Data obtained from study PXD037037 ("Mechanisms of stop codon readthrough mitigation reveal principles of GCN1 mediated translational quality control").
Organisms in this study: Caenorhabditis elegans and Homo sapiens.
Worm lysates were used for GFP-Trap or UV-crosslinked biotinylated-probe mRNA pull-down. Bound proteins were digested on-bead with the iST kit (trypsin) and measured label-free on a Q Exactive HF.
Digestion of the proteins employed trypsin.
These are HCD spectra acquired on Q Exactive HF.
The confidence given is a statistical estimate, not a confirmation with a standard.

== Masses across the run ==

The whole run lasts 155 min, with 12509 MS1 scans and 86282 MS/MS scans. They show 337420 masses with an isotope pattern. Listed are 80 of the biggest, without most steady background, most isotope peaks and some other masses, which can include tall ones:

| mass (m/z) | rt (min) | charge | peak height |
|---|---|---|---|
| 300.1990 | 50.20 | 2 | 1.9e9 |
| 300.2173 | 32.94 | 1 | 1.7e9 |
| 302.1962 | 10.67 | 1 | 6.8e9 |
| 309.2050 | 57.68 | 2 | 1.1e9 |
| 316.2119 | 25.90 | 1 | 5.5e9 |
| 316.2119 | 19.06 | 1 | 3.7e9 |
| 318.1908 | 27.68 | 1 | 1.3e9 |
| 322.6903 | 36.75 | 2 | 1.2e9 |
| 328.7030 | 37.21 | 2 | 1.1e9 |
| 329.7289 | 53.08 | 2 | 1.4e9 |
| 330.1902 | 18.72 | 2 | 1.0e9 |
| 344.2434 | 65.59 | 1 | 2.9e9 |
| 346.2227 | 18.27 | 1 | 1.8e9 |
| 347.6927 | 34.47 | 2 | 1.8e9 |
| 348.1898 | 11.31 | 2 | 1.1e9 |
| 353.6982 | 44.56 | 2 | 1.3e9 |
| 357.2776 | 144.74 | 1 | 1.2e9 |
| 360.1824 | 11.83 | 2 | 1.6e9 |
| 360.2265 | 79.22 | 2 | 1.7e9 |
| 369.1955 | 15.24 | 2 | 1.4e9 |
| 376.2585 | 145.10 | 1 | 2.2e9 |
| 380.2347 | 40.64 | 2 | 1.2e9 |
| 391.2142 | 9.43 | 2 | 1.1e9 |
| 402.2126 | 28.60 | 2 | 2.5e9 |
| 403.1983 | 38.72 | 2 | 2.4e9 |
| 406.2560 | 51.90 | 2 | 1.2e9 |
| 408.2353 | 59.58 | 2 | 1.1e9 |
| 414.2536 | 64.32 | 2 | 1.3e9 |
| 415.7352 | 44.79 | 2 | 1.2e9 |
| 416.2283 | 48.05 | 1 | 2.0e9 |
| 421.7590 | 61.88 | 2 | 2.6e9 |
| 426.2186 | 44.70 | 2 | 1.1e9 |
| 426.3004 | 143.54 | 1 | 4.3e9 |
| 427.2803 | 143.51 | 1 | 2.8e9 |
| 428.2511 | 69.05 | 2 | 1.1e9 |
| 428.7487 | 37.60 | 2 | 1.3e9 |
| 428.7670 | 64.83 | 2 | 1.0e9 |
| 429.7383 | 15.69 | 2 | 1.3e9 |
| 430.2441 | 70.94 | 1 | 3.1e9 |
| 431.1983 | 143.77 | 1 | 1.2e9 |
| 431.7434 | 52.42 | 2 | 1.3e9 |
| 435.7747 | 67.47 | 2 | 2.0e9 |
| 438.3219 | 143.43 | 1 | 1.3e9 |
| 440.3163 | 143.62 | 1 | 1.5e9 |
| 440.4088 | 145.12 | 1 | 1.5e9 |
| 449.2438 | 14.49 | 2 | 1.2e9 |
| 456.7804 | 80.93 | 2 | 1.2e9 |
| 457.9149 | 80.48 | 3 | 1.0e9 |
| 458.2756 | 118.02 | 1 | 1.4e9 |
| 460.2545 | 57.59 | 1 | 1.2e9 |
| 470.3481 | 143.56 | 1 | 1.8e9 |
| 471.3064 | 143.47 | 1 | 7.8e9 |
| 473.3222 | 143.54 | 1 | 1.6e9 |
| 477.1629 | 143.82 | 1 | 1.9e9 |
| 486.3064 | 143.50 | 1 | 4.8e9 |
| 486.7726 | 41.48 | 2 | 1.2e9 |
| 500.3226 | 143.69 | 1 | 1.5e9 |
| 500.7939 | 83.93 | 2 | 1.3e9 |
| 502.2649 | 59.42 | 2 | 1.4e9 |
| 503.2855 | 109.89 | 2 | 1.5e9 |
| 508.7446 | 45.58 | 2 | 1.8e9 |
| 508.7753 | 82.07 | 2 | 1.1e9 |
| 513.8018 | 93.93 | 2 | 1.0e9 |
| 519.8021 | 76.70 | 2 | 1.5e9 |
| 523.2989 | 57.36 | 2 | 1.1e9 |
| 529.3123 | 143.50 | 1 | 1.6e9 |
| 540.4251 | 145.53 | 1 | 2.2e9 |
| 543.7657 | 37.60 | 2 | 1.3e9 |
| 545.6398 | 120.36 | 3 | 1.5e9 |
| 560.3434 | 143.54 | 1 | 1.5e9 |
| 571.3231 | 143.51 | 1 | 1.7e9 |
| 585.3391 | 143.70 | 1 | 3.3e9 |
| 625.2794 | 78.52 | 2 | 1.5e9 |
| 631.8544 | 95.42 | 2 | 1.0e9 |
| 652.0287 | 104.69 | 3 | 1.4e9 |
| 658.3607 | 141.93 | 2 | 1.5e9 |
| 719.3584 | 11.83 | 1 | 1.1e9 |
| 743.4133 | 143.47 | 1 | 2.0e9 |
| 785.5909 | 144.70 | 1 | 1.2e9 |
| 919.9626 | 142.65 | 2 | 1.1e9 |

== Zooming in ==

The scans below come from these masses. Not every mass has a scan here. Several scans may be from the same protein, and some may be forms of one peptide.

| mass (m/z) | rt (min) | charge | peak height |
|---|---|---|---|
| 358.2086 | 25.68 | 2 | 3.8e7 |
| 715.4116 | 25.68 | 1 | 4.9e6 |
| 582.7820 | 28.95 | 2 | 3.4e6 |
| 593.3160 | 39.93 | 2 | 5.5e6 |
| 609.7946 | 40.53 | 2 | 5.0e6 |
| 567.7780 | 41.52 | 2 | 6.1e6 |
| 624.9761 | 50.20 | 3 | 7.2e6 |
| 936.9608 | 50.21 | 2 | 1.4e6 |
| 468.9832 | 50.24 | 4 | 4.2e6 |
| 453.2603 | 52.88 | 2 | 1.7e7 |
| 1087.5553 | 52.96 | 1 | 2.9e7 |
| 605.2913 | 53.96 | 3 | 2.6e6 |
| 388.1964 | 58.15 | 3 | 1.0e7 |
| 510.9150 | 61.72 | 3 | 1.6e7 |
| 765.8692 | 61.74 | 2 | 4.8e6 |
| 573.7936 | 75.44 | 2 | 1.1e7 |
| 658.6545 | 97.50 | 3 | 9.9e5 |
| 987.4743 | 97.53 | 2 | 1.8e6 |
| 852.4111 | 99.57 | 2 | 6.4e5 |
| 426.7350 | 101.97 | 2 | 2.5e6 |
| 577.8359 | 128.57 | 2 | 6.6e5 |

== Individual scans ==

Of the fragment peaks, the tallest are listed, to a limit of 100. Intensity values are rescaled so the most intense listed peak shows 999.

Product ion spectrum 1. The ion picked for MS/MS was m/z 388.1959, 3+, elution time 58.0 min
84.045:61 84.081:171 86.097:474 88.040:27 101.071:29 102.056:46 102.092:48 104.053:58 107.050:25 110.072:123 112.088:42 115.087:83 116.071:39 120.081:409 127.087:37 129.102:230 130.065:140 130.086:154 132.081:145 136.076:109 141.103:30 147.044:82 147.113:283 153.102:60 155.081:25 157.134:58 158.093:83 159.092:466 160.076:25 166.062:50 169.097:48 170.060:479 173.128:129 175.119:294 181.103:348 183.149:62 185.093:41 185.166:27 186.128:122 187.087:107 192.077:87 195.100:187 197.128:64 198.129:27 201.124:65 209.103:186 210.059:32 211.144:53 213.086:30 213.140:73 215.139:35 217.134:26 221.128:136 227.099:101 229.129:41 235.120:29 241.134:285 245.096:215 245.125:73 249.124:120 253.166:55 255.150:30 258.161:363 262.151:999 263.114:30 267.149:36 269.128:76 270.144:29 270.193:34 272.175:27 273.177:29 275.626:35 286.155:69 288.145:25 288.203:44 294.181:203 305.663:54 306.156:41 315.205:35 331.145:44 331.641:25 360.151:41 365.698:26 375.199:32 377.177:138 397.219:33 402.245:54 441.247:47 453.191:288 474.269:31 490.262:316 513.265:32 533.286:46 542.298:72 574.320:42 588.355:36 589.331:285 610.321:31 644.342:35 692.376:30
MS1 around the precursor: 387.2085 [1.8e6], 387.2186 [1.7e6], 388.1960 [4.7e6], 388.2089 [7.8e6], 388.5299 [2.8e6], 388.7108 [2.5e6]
Putative IDs:
1. AHPM[Oxidation]PATFFK - 0.99
Source protein: 4-hydroxyphenylpyruvate dioxygenase (hpd-1, Q22633)
Ions assigned:
84.081 immonium K-NH3
104.053 immonium M
110.072 immonium H
120.081 immonium F
129.102 y(1)-H2O
130.086 y(1)-NH3
147.113 y(1)
209.103 b(2)
221.128 y(3)^2
227.099 b(4)^2
275.626 b(5)^2
288.145 b(3)-H2O
294.181 y(2)
306.156 b(3)
441.247 y(3)
453.191 b(4)
542.298 y(4)
692.376 y(6)-H2O

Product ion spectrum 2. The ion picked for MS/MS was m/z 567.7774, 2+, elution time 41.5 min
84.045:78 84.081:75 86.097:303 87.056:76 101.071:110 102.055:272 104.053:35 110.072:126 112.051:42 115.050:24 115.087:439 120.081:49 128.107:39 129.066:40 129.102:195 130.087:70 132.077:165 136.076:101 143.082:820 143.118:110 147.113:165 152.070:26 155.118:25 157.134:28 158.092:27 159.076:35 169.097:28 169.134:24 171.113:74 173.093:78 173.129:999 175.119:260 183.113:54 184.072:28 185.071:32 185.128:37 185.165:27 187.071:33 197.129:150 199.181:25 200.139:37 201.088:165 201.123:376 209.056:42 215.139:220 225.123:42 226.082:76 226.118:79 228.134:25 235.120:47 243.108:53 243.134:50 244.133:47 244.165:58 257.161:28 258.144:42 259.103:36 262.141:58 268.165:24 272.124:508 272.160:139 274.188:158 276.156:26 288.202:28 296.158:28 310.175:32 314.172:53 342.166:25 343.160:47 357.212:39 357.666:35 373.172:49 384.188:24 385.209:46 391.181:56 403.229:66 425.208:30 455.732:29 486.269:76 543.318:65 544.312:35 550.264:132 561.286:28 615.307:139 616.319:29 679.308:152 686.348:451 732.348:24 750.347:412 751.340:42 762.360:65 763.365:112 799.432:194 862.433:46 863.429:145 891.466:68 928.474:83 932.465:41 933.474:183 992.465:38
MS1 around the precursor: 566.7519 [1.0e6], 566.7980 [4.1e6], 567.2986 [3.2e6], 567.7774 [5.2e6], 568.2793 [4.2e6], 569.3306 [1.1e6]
Putative IDs:
1. AAEIAEM[Oxidation]EVR - 0.99
Source protein: Heat shock 70 kDa protein 13 (stc-1, Q20752)
Ions assigned:
84.045 immonium E-H2O
86.097 immonium L/I
102.055 immonium E
104.053 immonium M
115.087 a(2)
143.082 b(2)
158.092 y(1)-NH3
175.119 y(1)
244.133 a(3)
257.161 y(2)-NH3
272.124 b(3)
274.188 y(2)
296.158 AEI-H2O internal
314.172 AEI internal
357.212 a(4)
385.209 b(4)
403.229 y(3)
486.269 y(4)-CH4SO
550.264 y(4)
615.307 y(5)-CH4SO
679.308 y(5)
686.348 y(6)-CH4SO
750.347 y(6)
799.432 y(7)-CH4SO
863.429 y(7)
928.474 y(8)-CH4SO
992.465 y(8)

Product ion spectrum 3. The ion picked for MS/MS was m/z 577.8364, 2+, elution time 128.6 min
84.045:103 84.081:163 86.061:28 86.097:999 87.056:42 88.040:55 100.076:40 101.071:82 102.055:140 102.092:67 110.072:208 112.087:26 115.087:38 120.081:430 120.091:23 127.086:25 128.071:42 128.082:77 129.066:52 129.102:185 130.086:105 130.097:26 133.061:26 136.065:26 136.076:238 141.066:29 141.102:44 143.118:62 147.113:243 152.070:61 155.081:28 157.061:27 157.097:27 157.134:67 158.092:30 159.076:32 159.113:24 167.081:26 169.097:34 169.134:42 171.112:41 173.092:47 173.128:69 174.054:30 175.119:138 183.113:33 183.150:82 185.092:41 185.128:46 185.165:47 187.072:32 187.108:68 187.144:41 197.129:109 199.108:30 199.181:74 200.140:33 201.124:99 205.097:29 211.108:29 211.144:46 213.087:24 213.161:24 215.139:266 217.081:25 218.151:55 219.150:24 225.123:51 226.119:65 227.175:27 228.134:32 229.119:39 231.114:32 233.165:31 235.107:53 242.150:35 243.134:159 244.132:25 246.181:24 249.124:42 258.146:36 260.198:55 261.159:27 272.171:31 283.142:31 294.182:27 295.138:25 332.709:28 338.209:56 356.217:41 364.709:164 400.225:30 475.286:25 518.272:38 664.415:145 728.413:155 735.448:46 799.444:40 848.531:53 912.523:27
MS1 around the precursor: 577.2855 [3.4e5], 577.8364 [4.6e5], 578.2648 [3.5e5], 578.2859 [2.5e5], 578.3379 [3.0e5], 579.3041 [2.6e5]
Putative IDs:
1. EILAPIM[Oxidation]VPR - 0.98
Source protein: Glutaminyl-peptide cyclotransferase (CELE_H27A22.1, G5EBT9)
Ions assigned:
84.045 immonium E-H2O
86.097 immonium L/I
102.055 a(1)
112.087 immonium R-NH3
158.092 y(1)-NH3
175.119 y(1)
215.139 a(2)
225.123 b(2)-H2O
243.134 b(2)
272.171 y(2)
332.709 y(6)-CH4SO^2
338.209 b(3)-H2O
356.217 b(3)
364.709 y(6)^2
400.225 y(7)^2
518.272 y(4)
664.415 y(6)-CH4SO
728.413 y(6)
735.448 y(7)-CH4SO
799.444 y(7)
848.531 y(8)-CH4SO
912.523 y(8)

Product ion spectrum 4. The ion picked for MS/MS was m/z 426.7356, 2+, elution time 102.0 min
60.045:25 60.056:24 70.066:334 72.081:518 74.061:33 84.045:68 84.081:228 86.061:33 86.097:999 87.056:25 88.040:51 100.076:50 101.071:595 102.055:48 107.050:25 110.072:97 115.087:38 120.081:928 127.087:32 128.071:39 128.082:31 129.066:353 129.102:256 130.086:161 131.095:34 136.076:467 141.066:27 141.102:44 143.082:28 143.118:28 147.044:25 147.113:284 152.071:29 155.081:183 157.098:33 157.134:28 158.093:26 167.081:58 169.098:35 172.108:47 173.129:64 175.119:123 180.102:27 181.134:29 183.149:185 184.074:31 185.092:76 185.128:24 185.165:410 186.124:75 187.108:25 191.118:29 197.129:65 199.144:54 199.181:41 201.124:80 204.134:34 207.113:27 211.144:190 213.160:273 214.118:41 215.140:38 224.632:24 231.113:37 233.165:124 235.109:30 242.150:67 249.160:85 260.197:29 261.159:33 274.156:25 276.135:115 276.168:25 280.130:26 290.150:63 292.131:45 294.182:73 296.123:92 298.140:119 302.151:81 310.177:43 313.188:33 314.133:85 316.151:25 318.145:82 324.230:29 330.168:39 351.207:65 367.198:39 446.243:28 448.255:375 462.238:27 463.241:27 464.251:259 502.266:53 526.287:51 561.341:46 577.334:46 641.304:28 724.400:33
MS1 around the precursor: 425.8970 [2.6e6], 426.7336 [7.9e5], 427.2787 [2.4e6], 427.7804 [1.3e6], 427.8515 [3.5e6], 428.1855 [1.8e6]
Putative IDs:
1. GAFLP[Oxidation]GFK - 0.70
2. none of these - 0.30
Source protein: 4-hydroxyphenylpyruvate dioxygenase (hpd-1, Q22633), if the peptide is right
Ions assigned:
70.066 immonium P
84.081 immonium K-NH3
86.097 immonium L/I
101.071 a(2)
120.081 immonium F
129.066 b(2)
129.102 y(1)-H2O
130.086 y(1)-NH3
147.113 y(1)
276.135 b(3)
276.168 y(2)-H2O
294.182 y(2)
318.145 P[Oxidation]GF internal
446.243 y(4)-H2O
464.251 y(4)
502.266 b(5)
577.334 y(5)
724.400 y(6)

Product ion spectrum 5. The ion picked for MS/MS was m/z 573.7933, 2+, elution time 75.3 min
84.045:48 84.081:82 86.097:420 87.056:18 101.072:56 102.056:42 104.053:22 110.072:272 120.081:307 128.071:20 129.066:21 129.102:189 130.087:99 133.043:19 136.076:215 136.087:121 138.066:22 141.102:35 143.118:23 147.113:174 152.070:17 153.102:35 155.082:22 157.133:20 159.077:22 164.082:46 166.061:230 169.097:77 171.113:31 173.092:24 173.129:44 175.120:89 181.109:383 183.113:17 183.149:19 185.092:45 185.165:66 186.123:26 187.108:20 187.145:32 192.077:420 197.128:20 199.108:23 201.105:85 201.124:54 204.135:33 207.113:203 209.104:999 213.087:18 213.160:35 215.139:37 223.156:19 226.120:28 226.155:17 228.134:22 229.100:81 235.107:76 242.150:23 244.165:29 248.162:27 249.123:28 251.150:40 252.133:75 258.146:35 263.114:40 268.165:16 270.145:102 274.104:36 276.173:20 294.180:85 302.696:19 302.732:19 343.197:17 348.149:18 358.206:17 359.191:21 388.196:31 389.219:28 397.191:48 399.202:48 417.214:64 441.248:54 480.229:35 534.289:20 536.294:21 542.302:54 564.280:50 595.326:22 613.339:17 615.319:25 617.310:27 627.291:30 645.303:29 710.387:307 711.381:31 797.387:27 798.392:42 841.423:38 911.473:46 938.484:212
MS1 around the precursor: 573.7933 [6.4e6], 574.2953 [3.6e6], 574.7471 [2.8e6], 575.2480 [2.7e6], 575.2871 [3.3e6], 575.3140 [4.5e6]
Relative to scan 1, this peptide measures about 15.99 Da lighter. Recurring here: scan 1's b(2), y(1), y(2), y(3) and y(4).
Putative IDs:
1. AHPMPATFFK - 0.99
Source protein: 4-hydroxyphenylpyruvate dioxygenase (hpd-1, Q22633)
Ions assigned:
84.081 immonium K-NH3
104.053 immonium M
110.072 immonium H
120.081 immonium F
129.102 y(1)-H2O
130.087 y(1)-NH3
147.113 y(1)
181.109 a(2)
209.104 b(2)
252.133 PAT-H2O internal
270.145 PAT internal
276.173 y(2)-H2O
294.180 y(2)
397.191 PMPA internal
417.214 PATF internal
441.248 y(3)
542.302 y(4)
564.280 PATFF internal
595.326 y(5)-H2O
613.339 y(5)
645.303 PMPATF internal
710.387 y(6)
841.423 y(7)
938.484 y(8)

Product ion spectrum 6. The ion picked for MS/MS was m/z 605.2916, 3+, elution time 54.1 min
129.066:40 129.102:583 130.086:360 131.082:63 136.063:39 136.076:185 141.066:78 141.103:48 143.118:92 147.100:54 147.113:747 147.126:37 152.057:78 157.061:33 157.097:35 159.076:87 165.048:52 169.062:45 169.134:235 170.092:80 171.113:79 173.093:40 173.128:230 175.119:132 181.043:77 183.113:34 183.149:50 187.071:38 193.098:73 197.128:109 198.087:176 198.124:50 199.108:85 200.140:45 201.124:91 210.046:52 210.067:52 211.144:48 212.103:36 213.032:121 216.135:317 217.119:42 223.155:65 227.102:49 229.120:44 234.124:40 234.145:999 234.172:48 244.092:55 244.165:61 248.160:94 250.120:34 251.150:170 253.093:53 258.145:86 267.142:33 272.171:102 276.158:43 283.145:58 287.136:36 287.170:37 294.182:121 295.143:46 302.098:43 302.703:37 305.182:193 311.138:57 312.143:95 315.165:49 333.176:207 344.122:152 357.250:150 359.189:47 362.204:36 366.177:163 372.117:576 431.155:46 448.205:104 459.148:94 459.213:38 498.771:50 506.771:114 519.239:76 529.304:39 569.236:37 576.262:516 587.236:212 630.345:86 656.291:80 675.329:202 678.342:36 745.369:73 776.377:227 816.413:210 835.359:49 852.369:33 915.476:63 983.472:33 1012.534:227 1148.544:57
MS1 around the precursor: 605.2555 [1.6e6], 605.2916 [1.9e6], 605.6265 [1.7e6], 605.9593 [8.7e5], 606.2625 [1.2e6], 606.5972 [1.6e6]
Putative IDs: unassigned

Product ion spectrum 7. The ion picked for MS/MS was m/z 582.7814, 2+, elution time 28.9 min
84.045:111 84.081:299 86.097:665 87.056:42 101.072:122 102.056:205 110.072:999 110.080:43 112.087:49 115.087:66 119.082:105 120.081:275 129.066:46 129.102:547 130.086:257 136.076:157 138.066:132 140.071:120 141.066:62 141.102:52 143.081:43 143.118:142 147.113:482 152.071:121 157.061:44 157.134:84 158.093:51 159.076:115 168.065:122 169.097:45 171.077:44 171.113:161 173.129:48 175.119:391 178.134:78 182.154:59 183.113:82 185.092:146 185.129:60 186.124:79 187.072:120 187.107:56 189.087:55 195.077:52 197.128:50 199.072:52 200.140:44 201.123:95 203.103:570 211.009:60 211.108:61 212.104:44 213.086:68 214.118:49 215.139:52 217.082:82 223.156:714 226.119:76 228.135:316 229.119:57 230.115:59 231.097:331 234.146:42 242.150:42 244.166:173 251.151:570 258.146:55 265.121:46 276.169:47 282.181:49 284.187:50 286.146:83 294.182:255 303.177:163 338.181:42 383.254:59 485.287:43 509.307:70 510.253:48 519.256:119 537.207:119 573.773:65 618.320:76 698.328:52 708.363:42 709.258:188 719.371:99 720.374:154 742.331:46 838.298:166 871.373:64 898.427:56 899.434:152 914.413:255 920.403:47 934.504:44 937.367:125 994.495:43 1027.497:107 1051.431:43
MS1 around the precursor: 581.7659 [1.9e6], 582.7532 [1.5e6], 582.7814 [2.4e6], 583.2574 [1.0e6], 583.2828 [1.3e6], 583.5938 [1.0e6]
Putative IDs:
1. HLSESTSEFK - 0.99
Source protein: UBA domain-containing protein (CELE_F49C12.9, P90879)
Ions assigned:
84.045 immonium E-H2O
84.081 immonium K-NH3
86.097 immonium L/I
102.056 immonium E
110.072 immonium H
120.081 immonium F
129.102 y(1)-H2O
130.086 y(1)-NH3
147.113 y(1)
223.156 a(2)
251.151 b(2)
276.169 y(2)-H2O
294.182 y(2)
338.181 b(3)
510.253 y(4)
573.773 parent-H2O^2
698.328 y(6)
742.331 b(7)
871.373 b(8)
914.413 y(8)
1027.497 y(9)

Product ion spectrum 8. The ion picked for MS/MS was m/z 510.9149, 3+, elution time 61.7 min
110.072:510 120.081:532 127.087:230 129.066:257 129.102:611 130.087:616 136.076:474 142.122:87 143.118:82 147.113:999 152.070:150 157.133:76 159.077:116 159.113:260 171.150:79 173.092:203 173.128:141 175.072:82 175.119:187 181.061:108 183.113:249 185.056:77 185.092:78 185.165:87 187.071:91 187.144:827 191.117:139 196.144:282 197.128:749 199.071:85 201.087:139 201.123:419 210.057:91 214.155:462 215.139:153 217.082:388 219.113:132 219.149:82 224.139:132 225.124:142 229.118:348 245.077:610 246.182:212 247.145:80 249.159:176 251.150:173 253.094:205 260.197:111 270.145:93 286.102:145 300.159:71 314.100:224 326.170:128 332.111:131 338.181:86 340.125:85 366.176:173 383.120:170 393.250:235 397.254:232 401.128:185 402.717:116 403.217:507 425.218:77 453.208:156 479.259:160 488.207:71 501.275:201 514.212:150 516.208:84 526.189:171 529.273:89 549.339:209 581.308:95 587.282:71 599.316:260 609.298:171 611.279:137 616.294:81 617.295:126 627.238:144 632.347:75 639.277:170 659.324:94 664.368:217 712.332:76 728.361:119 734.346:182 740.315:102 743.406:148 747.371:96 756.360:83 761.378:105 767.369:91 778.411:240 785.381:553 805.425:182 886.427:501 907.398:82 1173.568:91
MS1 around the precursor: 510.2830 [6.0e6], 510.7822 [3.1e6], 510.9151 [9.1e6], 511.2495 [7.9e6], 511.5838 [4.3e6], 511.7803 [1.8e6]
Putative IDs:
1. IDESSLTGESDHIK - 0.99
Source protein: Plasma membrane calcium-transporting ATPase mca-1 (mca-1, G5EFR6)
Ions assigned:
110.072 immonium H
129.102 y(1)-H2O
130.087 y(1)-NH3
147.113 y(1)
201.123 a(2)
229.118 b(2)
260.197 y(2)
300.159 y(5)^2
314.100 DES-H2O internal
332.111 DES internal
340.125 SDH internal
366.176 DHI internal
397.254 y(3)
453.208 SDHI internal
514.212 b(5)-H2O
581.308 y(5)-H2O
587.282 y(11)^2
599.316 y(5)
728.361 y(6)
767.369 y(7)-H2O
785.381 y(7)
886.427 y(8)
1173.568 y(11)

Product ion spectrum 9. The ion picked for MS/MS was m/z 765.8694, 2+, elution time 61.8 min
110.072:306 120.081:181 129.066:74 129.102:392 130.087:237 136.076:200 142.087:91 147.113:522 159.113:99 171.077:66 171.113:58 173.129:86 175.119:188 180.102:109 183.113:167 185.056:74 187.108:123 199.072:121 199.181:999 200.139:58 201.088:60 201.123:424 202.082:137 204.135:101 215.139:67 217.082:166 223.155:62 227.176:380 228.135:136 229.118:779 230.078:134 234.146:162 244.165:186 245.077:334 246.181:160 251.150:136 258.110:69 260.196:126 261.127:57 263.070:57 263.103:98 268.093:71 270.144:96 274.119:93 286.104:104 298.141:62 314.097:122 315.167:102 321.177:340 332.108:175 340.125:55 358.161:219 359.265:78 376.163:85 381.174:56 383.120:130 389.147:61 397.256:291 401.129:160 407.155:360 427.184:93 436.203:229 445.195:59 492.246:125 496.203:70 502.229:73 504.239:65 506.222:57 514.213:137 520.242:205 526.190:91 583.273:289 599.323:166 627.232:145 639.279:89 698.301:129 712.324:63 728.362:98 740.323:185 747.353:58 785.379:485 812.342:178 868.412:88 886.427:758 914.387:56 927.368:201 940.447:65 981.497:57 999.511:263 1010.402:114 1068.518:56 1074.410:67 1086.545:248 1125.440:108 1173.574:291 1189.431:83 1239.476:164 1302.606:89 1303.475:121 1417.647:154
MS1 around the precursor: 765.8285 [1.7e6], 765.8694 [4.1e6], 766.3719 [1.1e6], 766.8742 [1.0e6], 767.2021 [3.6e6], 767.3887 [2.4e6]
Same neutral mass as scan 8, at another charge and at about the same time. Shared peaks include scan 8's b(2), y(1), y(2), y(3), y(6), y(7), y(8) and y(11).
Putative IDs:
1. IDESSLTGESDHIK - 0.99
Source protein: Plasma membrane calcium-transporting ATPase mca-1 (mca-1, G5EFR6)
Ions assigned:
110.072 immonium H
129.102 y(1)-H2O
130.087 y(1)-NH3
147.113 y(1)
201.123 a(2)
229.118 b(2)
260.196 y(2)
314.097 DES-H2O internal
332.108 DES internal
340.125 SDH internal
358.161 b(3)
397.256 y(3)
427.184 b(4)-H2O
445.195 b(4)
514.213 b(5)-H2O
728.362 y(6)
785.379 y(7)
868.412 y(8)-H2O
886.427 y(8)
981.497 y(9)-H2O
999.511 y(9)
1086.545 y(10)
1173.574 y(11)
1417.647 y(13)
Another precursor seems to contribute: LLNDM[Oxidation]DNDFDSSK, 2+, precursor 765.33. Ions: b(2) 227.176, y(2) 234.146, y(3) 321.177, y(4) 436.203, y(5) 583.273, y(6) 698.301, y(7) 812.342, y(8) 927.368, y(9) 1074.410, y(10) 1189.431, y(11) 1303.475

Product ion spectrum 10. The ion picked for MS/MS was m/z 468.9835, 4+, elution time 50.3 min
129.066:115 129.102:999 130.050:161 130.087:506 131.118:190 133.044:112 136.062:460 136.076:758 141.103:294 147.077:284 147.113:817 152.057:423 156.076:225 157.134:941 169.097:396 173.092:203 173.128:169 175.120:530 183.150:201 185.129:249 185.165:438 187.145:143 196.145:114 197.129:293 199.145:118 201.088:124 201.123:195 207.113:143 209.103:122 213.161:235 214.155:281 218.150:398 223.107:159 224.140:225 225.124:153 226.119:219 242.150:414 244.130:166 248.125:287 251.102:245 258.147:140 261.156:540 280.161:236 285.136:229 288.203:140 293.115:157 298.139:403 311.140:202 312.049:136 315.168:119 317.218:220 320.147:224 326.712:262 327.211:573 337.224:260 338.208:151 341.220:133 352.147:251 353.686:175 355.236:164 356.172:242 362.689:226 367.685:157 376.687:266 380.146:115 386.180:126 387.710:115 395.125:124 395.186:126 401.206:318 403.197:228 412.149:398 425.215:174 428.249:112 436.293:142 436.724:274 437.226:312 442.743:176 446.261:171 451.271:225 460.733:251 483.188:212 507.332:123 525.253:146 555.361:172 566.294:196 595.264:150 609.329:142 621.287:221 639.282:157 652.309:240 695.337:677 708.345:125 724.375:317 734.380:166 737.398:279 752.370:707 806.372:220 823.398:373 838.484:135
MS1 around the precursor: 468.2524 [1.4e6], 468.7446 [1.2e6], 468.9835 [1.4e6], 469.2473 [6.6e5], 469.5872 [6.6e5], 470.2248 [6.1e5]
Putative IDs:
1. DREHTIPAEQSYEVAK - 0.99
Source protein: Actin-related protein 3 (arx-1, Q9N4I0)
Ions assigned:
129.102 y(1)-H2O
130.087 y(1)-NH3
136.076 immonium Y
147.113 y(1)
201.123 y(2)-NH3
218.150 y(2)
298.139 PAE internal
311.140 b(5)-H2O^2
317.218 y(3)
320.147 b(5)^2
367.685 b(6)-H2O^2
376.687 b(6)^2
380.146 SYE internal
425.215 b(7)^2
428.249 y(4)-H2O
446.261 y(4)
460.733 b(8)^2
525.253 b(9)^2
609.329 y(5)
639.282 b(5)
724.375 a(6)
752.370 b(6)

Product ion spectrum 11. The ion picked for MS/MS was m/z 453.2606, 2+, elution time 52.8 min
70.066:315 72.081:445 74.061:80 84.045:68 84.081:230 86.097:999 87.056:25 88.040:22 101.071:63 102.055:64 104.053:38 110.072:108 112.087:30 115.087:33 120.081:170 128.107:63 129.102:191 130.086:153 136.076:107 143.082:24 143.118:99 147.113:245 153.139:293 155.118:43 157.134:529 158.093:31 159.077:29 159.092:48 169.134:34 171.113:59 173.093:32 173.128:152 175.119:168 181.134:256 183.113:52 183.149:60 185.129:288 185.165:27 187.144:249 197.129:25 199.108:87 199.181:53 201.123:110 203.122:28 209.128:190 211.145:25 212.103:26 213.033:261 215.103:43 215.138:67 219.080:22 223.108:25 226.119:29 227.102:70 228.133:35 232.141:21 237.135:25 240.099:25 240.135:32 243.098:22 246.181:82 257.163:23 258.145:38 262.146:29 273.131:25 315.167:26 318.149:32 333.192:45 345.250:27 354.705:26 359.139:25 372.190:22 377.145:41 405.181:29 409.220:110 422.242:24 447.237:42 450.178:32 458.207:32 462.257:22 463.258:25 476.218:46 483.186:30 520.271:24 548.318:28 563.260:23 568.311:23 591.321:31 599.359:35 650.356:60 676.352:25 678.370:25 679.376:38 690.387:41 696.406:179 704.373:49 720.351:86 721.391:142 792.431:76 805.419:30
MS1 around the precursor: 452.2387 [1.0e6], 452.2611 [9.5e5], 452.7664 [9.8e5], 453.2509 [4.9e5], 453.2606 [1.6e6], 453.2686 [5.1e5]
Putative IDs:
1. LAASSMVVK - 0.98
Source protein: 4-hydroxyphenylpyruvate dioxygenase (hpd-1, Q22633)
Ions assigned:
72.081 immonium V
84.081 immonium K-NH3
86.097 immonium L/I
104.053 immonium M
129.102 y(1)-H2O
130.086 y(1)-NH3
147.113 y(1)
157.134 a(2)
185.129 b(2)
246.181 y(2)
318.149 SMV internal
345.250 y(3)
405.181 SSMV internal
650.356 y(6)
721.391 y(7)
792.431 y(8)

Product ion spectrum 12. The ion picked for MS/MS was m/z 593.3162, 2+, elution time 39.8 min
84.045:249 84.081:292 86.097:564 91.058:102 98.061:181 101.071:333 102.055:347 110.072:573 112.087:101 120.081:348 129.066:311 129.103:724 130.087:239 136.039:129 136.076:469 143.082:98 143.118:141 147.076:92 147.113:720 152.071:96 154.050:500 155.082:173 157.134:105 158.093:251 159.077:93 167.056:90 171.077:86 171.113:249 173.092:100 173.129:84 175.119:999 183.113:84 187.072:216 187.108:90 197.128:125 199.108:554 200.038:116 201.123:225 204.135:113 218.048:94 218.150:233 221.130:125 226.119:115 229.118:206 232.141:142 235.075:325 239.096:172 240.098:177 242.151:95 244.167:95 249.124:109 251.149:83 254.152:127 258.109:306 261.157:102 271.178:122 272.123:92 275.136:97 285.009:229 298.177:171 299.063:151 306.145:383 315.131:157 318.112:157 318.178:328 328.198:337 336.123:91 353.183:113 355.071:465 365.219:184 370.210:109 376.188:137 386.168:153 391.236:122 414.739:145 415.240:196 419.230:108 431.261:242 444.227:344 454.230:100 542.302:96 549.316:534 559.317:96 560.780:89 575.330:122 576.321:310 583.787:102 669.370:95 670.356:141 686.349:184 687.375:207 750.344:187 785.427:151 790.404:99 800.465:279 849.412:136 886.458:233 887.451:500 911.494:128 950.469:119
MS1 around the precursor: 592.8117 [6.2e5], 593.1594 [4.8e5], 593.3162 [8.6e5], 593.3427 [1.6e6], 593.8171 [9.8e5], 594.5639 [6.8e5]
Putative IDs:
1. AGEQIQQLGNK - 0.99
Source protein: Plasma membrane calcium-transporting ATPase mca-1 (mca-1, G5EFR6)
Ions assigned:
84.045 immonium E-H2O
84.081 immonium K-NH3
86.097 immonium L/I
101.071 a(2)
102.055 immonium E
129.066 b(2)
129.103 y(1)-H2O
130.087 y(1)-NH3
147.113 y(1)
240.098 b(3)-H2O
258.109 b(3)
261.157 y(2)
315.131 GEQ internal
318.178 y(3)
370.210 QIQ internal
386.168 b(4)
431.261 y(4)
542.302 y(5)-NH3
559.317 y(5)
670.356 y(6)-NH3
687.375 y(6)
800.465 y(7)
911.494 y(8)-NH3
Another precursor seems to contribute: SM[Oxidation]TVEIM[Oxidation]EGR, 2+, precursor 592.77. Ions: y(1) 175.119, y(2) 232.141, b(2) 235.075, b(3) 336.123, y(6) 750.344, y(7) 849.412, y(8) 950.469

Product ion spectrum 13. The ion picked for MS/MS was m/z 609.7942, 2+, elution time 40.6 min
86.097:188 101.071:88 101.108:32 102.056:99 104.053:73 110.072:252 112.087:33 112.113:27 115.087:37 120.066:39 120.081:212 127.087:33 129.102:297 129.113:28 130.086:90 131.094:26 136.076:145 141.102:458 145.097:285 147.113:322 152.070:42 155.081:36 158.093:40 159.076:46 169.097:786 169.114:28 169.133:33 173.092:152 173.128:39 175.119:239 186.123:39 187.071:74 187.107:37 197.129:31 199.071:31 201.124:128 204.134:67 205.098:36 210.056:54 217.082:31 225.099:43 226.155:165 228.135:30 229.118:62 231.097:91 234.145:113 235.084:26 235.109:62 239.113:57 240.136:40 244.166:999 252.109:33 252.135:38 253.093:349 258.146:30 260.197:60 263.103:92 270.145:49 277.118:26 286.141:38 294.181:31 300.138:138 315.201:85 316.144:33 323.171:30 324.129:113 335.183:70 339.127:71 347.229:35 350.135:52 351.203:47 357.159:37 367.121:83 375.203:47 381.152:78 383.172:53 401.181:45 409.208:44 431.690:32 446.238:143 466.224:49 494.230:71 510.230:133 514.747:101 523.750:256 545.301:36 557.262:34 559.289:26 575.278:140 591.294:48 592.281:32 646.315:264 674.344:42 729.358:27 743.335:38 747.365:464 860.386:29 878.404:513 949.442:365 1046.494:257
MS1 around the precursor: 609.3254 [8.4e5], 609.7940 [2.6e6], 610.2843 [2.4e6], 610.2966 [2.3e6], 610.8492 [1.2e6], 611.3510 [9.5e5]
Putative IDs:
1. TAPAMTAEAAER - 0.99
Source protein: Plasma membrane calcium-transporting ATPase mca-1 (mca-1, G5EFR6)
Ions assigned:
102.056 immonium E
104.053 immonium M
112.087 immonium R-NH3
129.113 immonium R
145.097 a(2)
155.081 b(2)-H2O
158.093 y(1)-NH3
173.092 b(2)
175.119 y(1)
240.136 APA internal
252.135 b(3)-H2O
270.145 b(3)
300.138 PAM internal
323.171 b(4)-H2O
375.203 y(3)
446.238 y(4)
466.224 y(9)-H2O^2
514.747 y(10)-H2O^2
523.750 y(10)^2
575.278 y(5)
646.315 y(6)
729.358 y(7)-H2O
747.365 y(7)
860.386 y(8)-H2O
878.404 y(8)
949.442 y(9)
1046.494 y(10)

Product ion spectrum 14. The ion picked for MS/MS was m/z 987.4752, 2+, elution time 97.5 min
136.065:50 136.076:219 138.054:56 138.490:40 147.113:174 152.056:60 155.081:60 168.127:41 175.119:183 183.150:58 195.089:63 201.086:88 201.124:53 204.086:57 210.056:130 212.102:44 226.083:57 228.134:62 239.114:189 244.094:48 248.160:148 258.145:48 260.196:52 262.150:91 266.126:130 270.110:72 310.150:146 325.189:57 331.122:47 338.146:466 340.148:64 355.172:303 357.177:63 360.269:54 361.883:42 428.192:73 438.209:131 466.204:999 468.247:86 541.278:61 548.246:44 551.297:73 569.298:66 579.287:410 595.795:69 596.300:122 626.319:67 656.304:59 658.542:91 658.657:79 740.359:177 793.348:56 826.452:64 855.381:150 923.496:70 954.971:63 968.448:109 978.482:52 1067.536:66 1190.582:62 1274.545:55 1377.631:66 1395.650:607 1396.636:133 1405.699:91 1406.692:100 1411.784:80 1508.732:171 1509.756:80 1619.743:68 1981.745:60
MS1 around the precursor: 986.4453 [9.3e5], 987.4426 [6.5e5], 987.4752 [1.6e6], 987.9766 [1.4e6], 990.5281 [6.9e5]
Putative IDs:
1. [Acetyl]-SAHQLPAC[Carbamidomethyl]VIDNGTGYTK - 0.99
Source protein: Actin-related protein 3 (arx-1, Q9N4I0)
Ions assigned:
136.076 immonium Y
147.113 y(1)
201.086 b(2)
248.160 y(2)
266.126 HQ internal
310.150 a(3)
338.146 b(3)
438.209 a(4)
466.204 b(4)
468.247 y(4)
541.278 PAC[Carbamidomethyl]VI internal
551.297 a(5)
569.298 y(5)
579.287 b(5)
626.319 y(6)
656.304 PAC[Carbamidomethyl]VID internal
740.359 y(7)
855.381 y(8)
978.482 parent-H2O^2
1067.536 y(10)
1377.631 y(13)-H2O
1395.650 y(13)
1508.732 y(14)
1619.743 y(15)-NH3

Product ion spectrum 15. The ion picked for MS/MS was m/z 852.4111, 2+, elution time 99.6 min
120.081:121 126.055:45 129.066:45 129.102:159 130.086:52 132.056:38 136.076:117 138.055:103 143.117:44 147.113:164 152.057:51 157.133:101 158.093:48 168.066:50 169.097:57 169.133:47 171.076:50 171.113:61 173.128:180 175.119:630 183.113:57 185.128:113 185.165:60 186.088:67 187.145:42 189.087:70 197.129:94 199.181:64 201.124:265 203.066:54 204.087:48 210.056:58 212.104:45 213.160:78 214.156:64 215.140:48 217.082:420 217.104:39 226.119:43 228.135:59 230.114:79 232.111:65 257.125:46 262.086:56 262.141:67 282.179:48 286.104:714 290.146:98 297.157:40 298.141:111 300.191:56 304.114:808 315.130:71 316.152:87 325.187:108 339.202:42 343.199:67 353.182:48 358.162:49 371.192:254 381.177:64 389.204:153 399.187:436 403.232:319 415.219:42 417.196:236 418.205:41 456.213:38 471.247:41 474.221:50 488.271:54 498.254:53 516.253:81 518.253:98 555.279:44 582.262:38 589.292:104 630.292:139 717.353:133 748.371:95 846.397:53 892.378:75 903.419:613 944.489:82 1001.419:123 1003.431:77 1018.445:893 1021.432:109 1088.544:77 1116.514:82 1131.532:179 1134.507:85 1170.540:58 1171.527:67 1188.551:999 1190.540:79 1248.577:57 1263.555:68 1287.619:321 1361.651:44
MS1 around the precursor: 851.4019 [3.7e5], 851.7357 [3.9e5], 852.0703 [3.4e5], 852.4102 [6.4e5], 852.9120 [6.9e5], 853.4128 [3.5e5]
Putative IDs:
1. TDSLVGLN[Deamidated]GEQADLDR - 0.99
Source protein: Plasma membrane calcium-transporting ATPase mca-1 (mca-1, G5EFR6)
Ions assigned:
143.117 GL-CO internal
158.093 y(1)-NH3
171.113 GL internal
173.128 SL-CO internal
175.119 y(1)
183.113 SL-H2O internal
185.165 LV-CO internal
189.087 a(2)
201.124 SL internal
203.066 DS internal
213.160 LV internal
217.082 b(2)
282.179 SLV-H2O internal
286.104 b(3)-H2O
290.146 y(2)
298.141 DSL-H2O internal
300.191 SLV internal
304.114 b(3)
315.130 GEQ internal
316.152 DSL internal
389.204 a(4)
399.187 b(4)-H2O
403.232 y(3)
415.219 DSLV internal
417.196 b(4)
498.254 b(5)-H2O
518.253 y(4)
555.279 b(6)-H2O
589.292 y(5)
717.353 y(6)
846.397 y(7)
903.419 y(8)
1001.419 y(9)-NH3
1018.445 y(9)
1131.532 y(10)
1170.540 y(11)-H2O
1171.527 y(11)-NH3
1188.551 y(11)
1287.619 y(12)

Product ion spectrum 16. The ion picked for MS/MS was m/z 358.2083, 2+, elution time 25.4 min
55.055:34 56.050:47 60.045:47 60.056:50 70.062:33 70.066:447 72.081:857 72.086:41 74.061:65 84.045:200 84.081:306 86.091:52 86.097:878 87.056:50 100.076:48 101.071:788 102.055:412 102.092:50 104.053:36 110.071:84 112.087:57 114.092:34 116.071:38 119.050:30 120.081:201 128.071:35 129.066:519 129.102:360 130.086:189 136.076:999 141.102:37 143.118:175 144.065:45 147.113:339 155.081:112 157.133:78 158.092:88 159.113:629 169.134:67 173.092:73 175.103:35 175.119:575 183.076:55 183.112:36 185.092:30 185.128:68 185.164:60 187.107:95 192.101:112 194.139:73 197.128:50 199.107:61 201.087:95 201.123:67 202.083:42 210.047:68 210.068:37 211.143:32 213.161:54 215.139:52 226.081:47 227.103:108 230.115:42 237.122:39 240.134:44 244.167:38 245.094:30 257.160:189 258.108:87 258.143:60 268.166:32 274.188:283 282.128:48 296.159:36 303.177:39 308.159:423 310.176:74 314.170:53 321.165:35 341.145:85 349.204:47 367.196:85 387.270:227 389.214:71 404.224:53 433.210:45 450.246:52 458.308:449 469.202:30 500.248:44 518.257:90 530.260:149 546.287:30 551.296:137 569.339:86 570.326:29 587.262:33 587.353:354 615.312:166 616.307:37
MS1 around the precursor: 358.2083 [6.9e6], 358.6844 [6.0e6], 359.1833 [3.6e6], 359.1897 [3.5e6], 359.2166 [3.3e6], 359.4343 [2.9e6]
Putative IDs:
1. GAEAIVR - 0.95
Source protein: Plasma membrane calcium-transporting ATPase mca-1 (mca-1, G5EFR6)
Ions assigned:
72.081 immonium V
84.045 immonium E-H2O
86.097 immonium L/I
101.071 a(2)
102.055 immonium E
112.087 immonium R-NH3
129.066 b(2)
158.092 y(1)-NH3
175.119 y(1)
230.115 a(3)
257.160 y(2)-NH3
258.108 b(3)
274.188 y(2)
296.159 EAI-H2O internal
314.170 EAI internal
349.204 parent-H2O^2
387.270 y(3)
458.308 y(4)
569.339 y(5)-H2O
570.326 y(5)-NH3
587.353 y(5)

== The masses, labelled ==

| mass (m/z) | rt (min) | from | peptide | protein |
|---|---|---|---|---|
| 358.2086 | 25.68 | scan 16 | GAEAIVR | mca-1 |
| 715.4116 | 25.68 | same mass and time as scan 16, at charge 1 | GAEAIVR | mca-1 |
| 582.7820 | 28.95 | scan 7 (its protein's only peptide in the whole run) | HLSESTSEFK | UBA domain-containing protein (P90879) (rests on one peptide) |
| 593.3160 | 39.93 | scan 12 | AGEQIQQLGNK | mca-1 |
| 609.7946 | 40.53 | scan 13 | TAPAMTAEAAER | mca-1 |
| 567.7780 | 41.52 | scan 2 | AAEIAEM[Oxidation]EVR | stc-1 |
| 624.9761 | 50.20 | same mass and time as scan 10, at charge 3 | DREHTIPAEQSYEVAK | arx-1 |
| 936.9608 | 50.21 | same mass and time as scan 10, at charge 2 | DREHTIPAEQSYEVAK | arx-1 |
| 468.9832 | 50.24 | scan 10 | DREHTIPAEQSYEVAK | arx-1 |
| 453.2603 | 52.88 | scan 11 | LAASSMVVK | hpd-1 |
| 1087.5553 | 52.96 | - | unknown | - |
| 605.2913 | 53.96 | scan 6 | unknown | - |
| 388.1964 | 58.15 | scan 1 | AHPM[Oxidation]PATFFK | hpd-1 |
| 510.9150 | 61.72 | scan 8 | IDESSLTGESDHIK | mca-1 |
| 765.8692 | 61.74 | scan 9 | IDESSLTGESDHIK | mca-1 |
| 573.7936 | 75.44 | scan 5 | AHPMPATFFK | hpd-1 |
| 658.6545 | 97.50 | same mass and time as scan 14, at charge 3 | [Acetyl]-SAHQLPAC[Carbamidomethyl]VIDNGTGYTK | arx-1 |
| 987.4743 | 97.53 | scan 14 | [Acetyl]-SAHQLPAC[Carbamidomethyl]VIDNGTGYTK | arx-1 |
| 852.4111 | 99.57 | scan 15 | TDSLVGLN[Deamidated]GEQADLDR | mca-1 |
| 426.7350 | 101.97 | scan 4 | GAFLP[Oxidation]GFK (uncertain) | hpd-1, if the peptide is right |
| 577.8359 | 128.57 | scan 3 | EILAPIM[Oxidation]VPR | Glutaminyl-peptide cyclotransferase (G5EBT9) |

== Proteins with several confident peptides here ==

- Scans 1, 5 and 11: 2 peptides of 4-hydroxyphenylpyruvate dioxygenase (hpd-1, Q22633). These scans cover residues 161-170 and 304-312 of its 393 residues. Scan 4 may belong here too.
- Scans 8, 9, 12, 13, 15 and 16: 5 peptides of Plasma membrane calcium-transporting ATPase mca-1 (mca-1, G5EFR6). These scans cover residues 55-61, 78-93, 267-280, 541-551 and 1162-1173 of its 1252 residues.
- Scans 10 and 14: 2 peptides of Actin-related protein 3 (arx-1, Q9N4I0). These scans cover residues 2-19 and 217-232 of its 425 residues.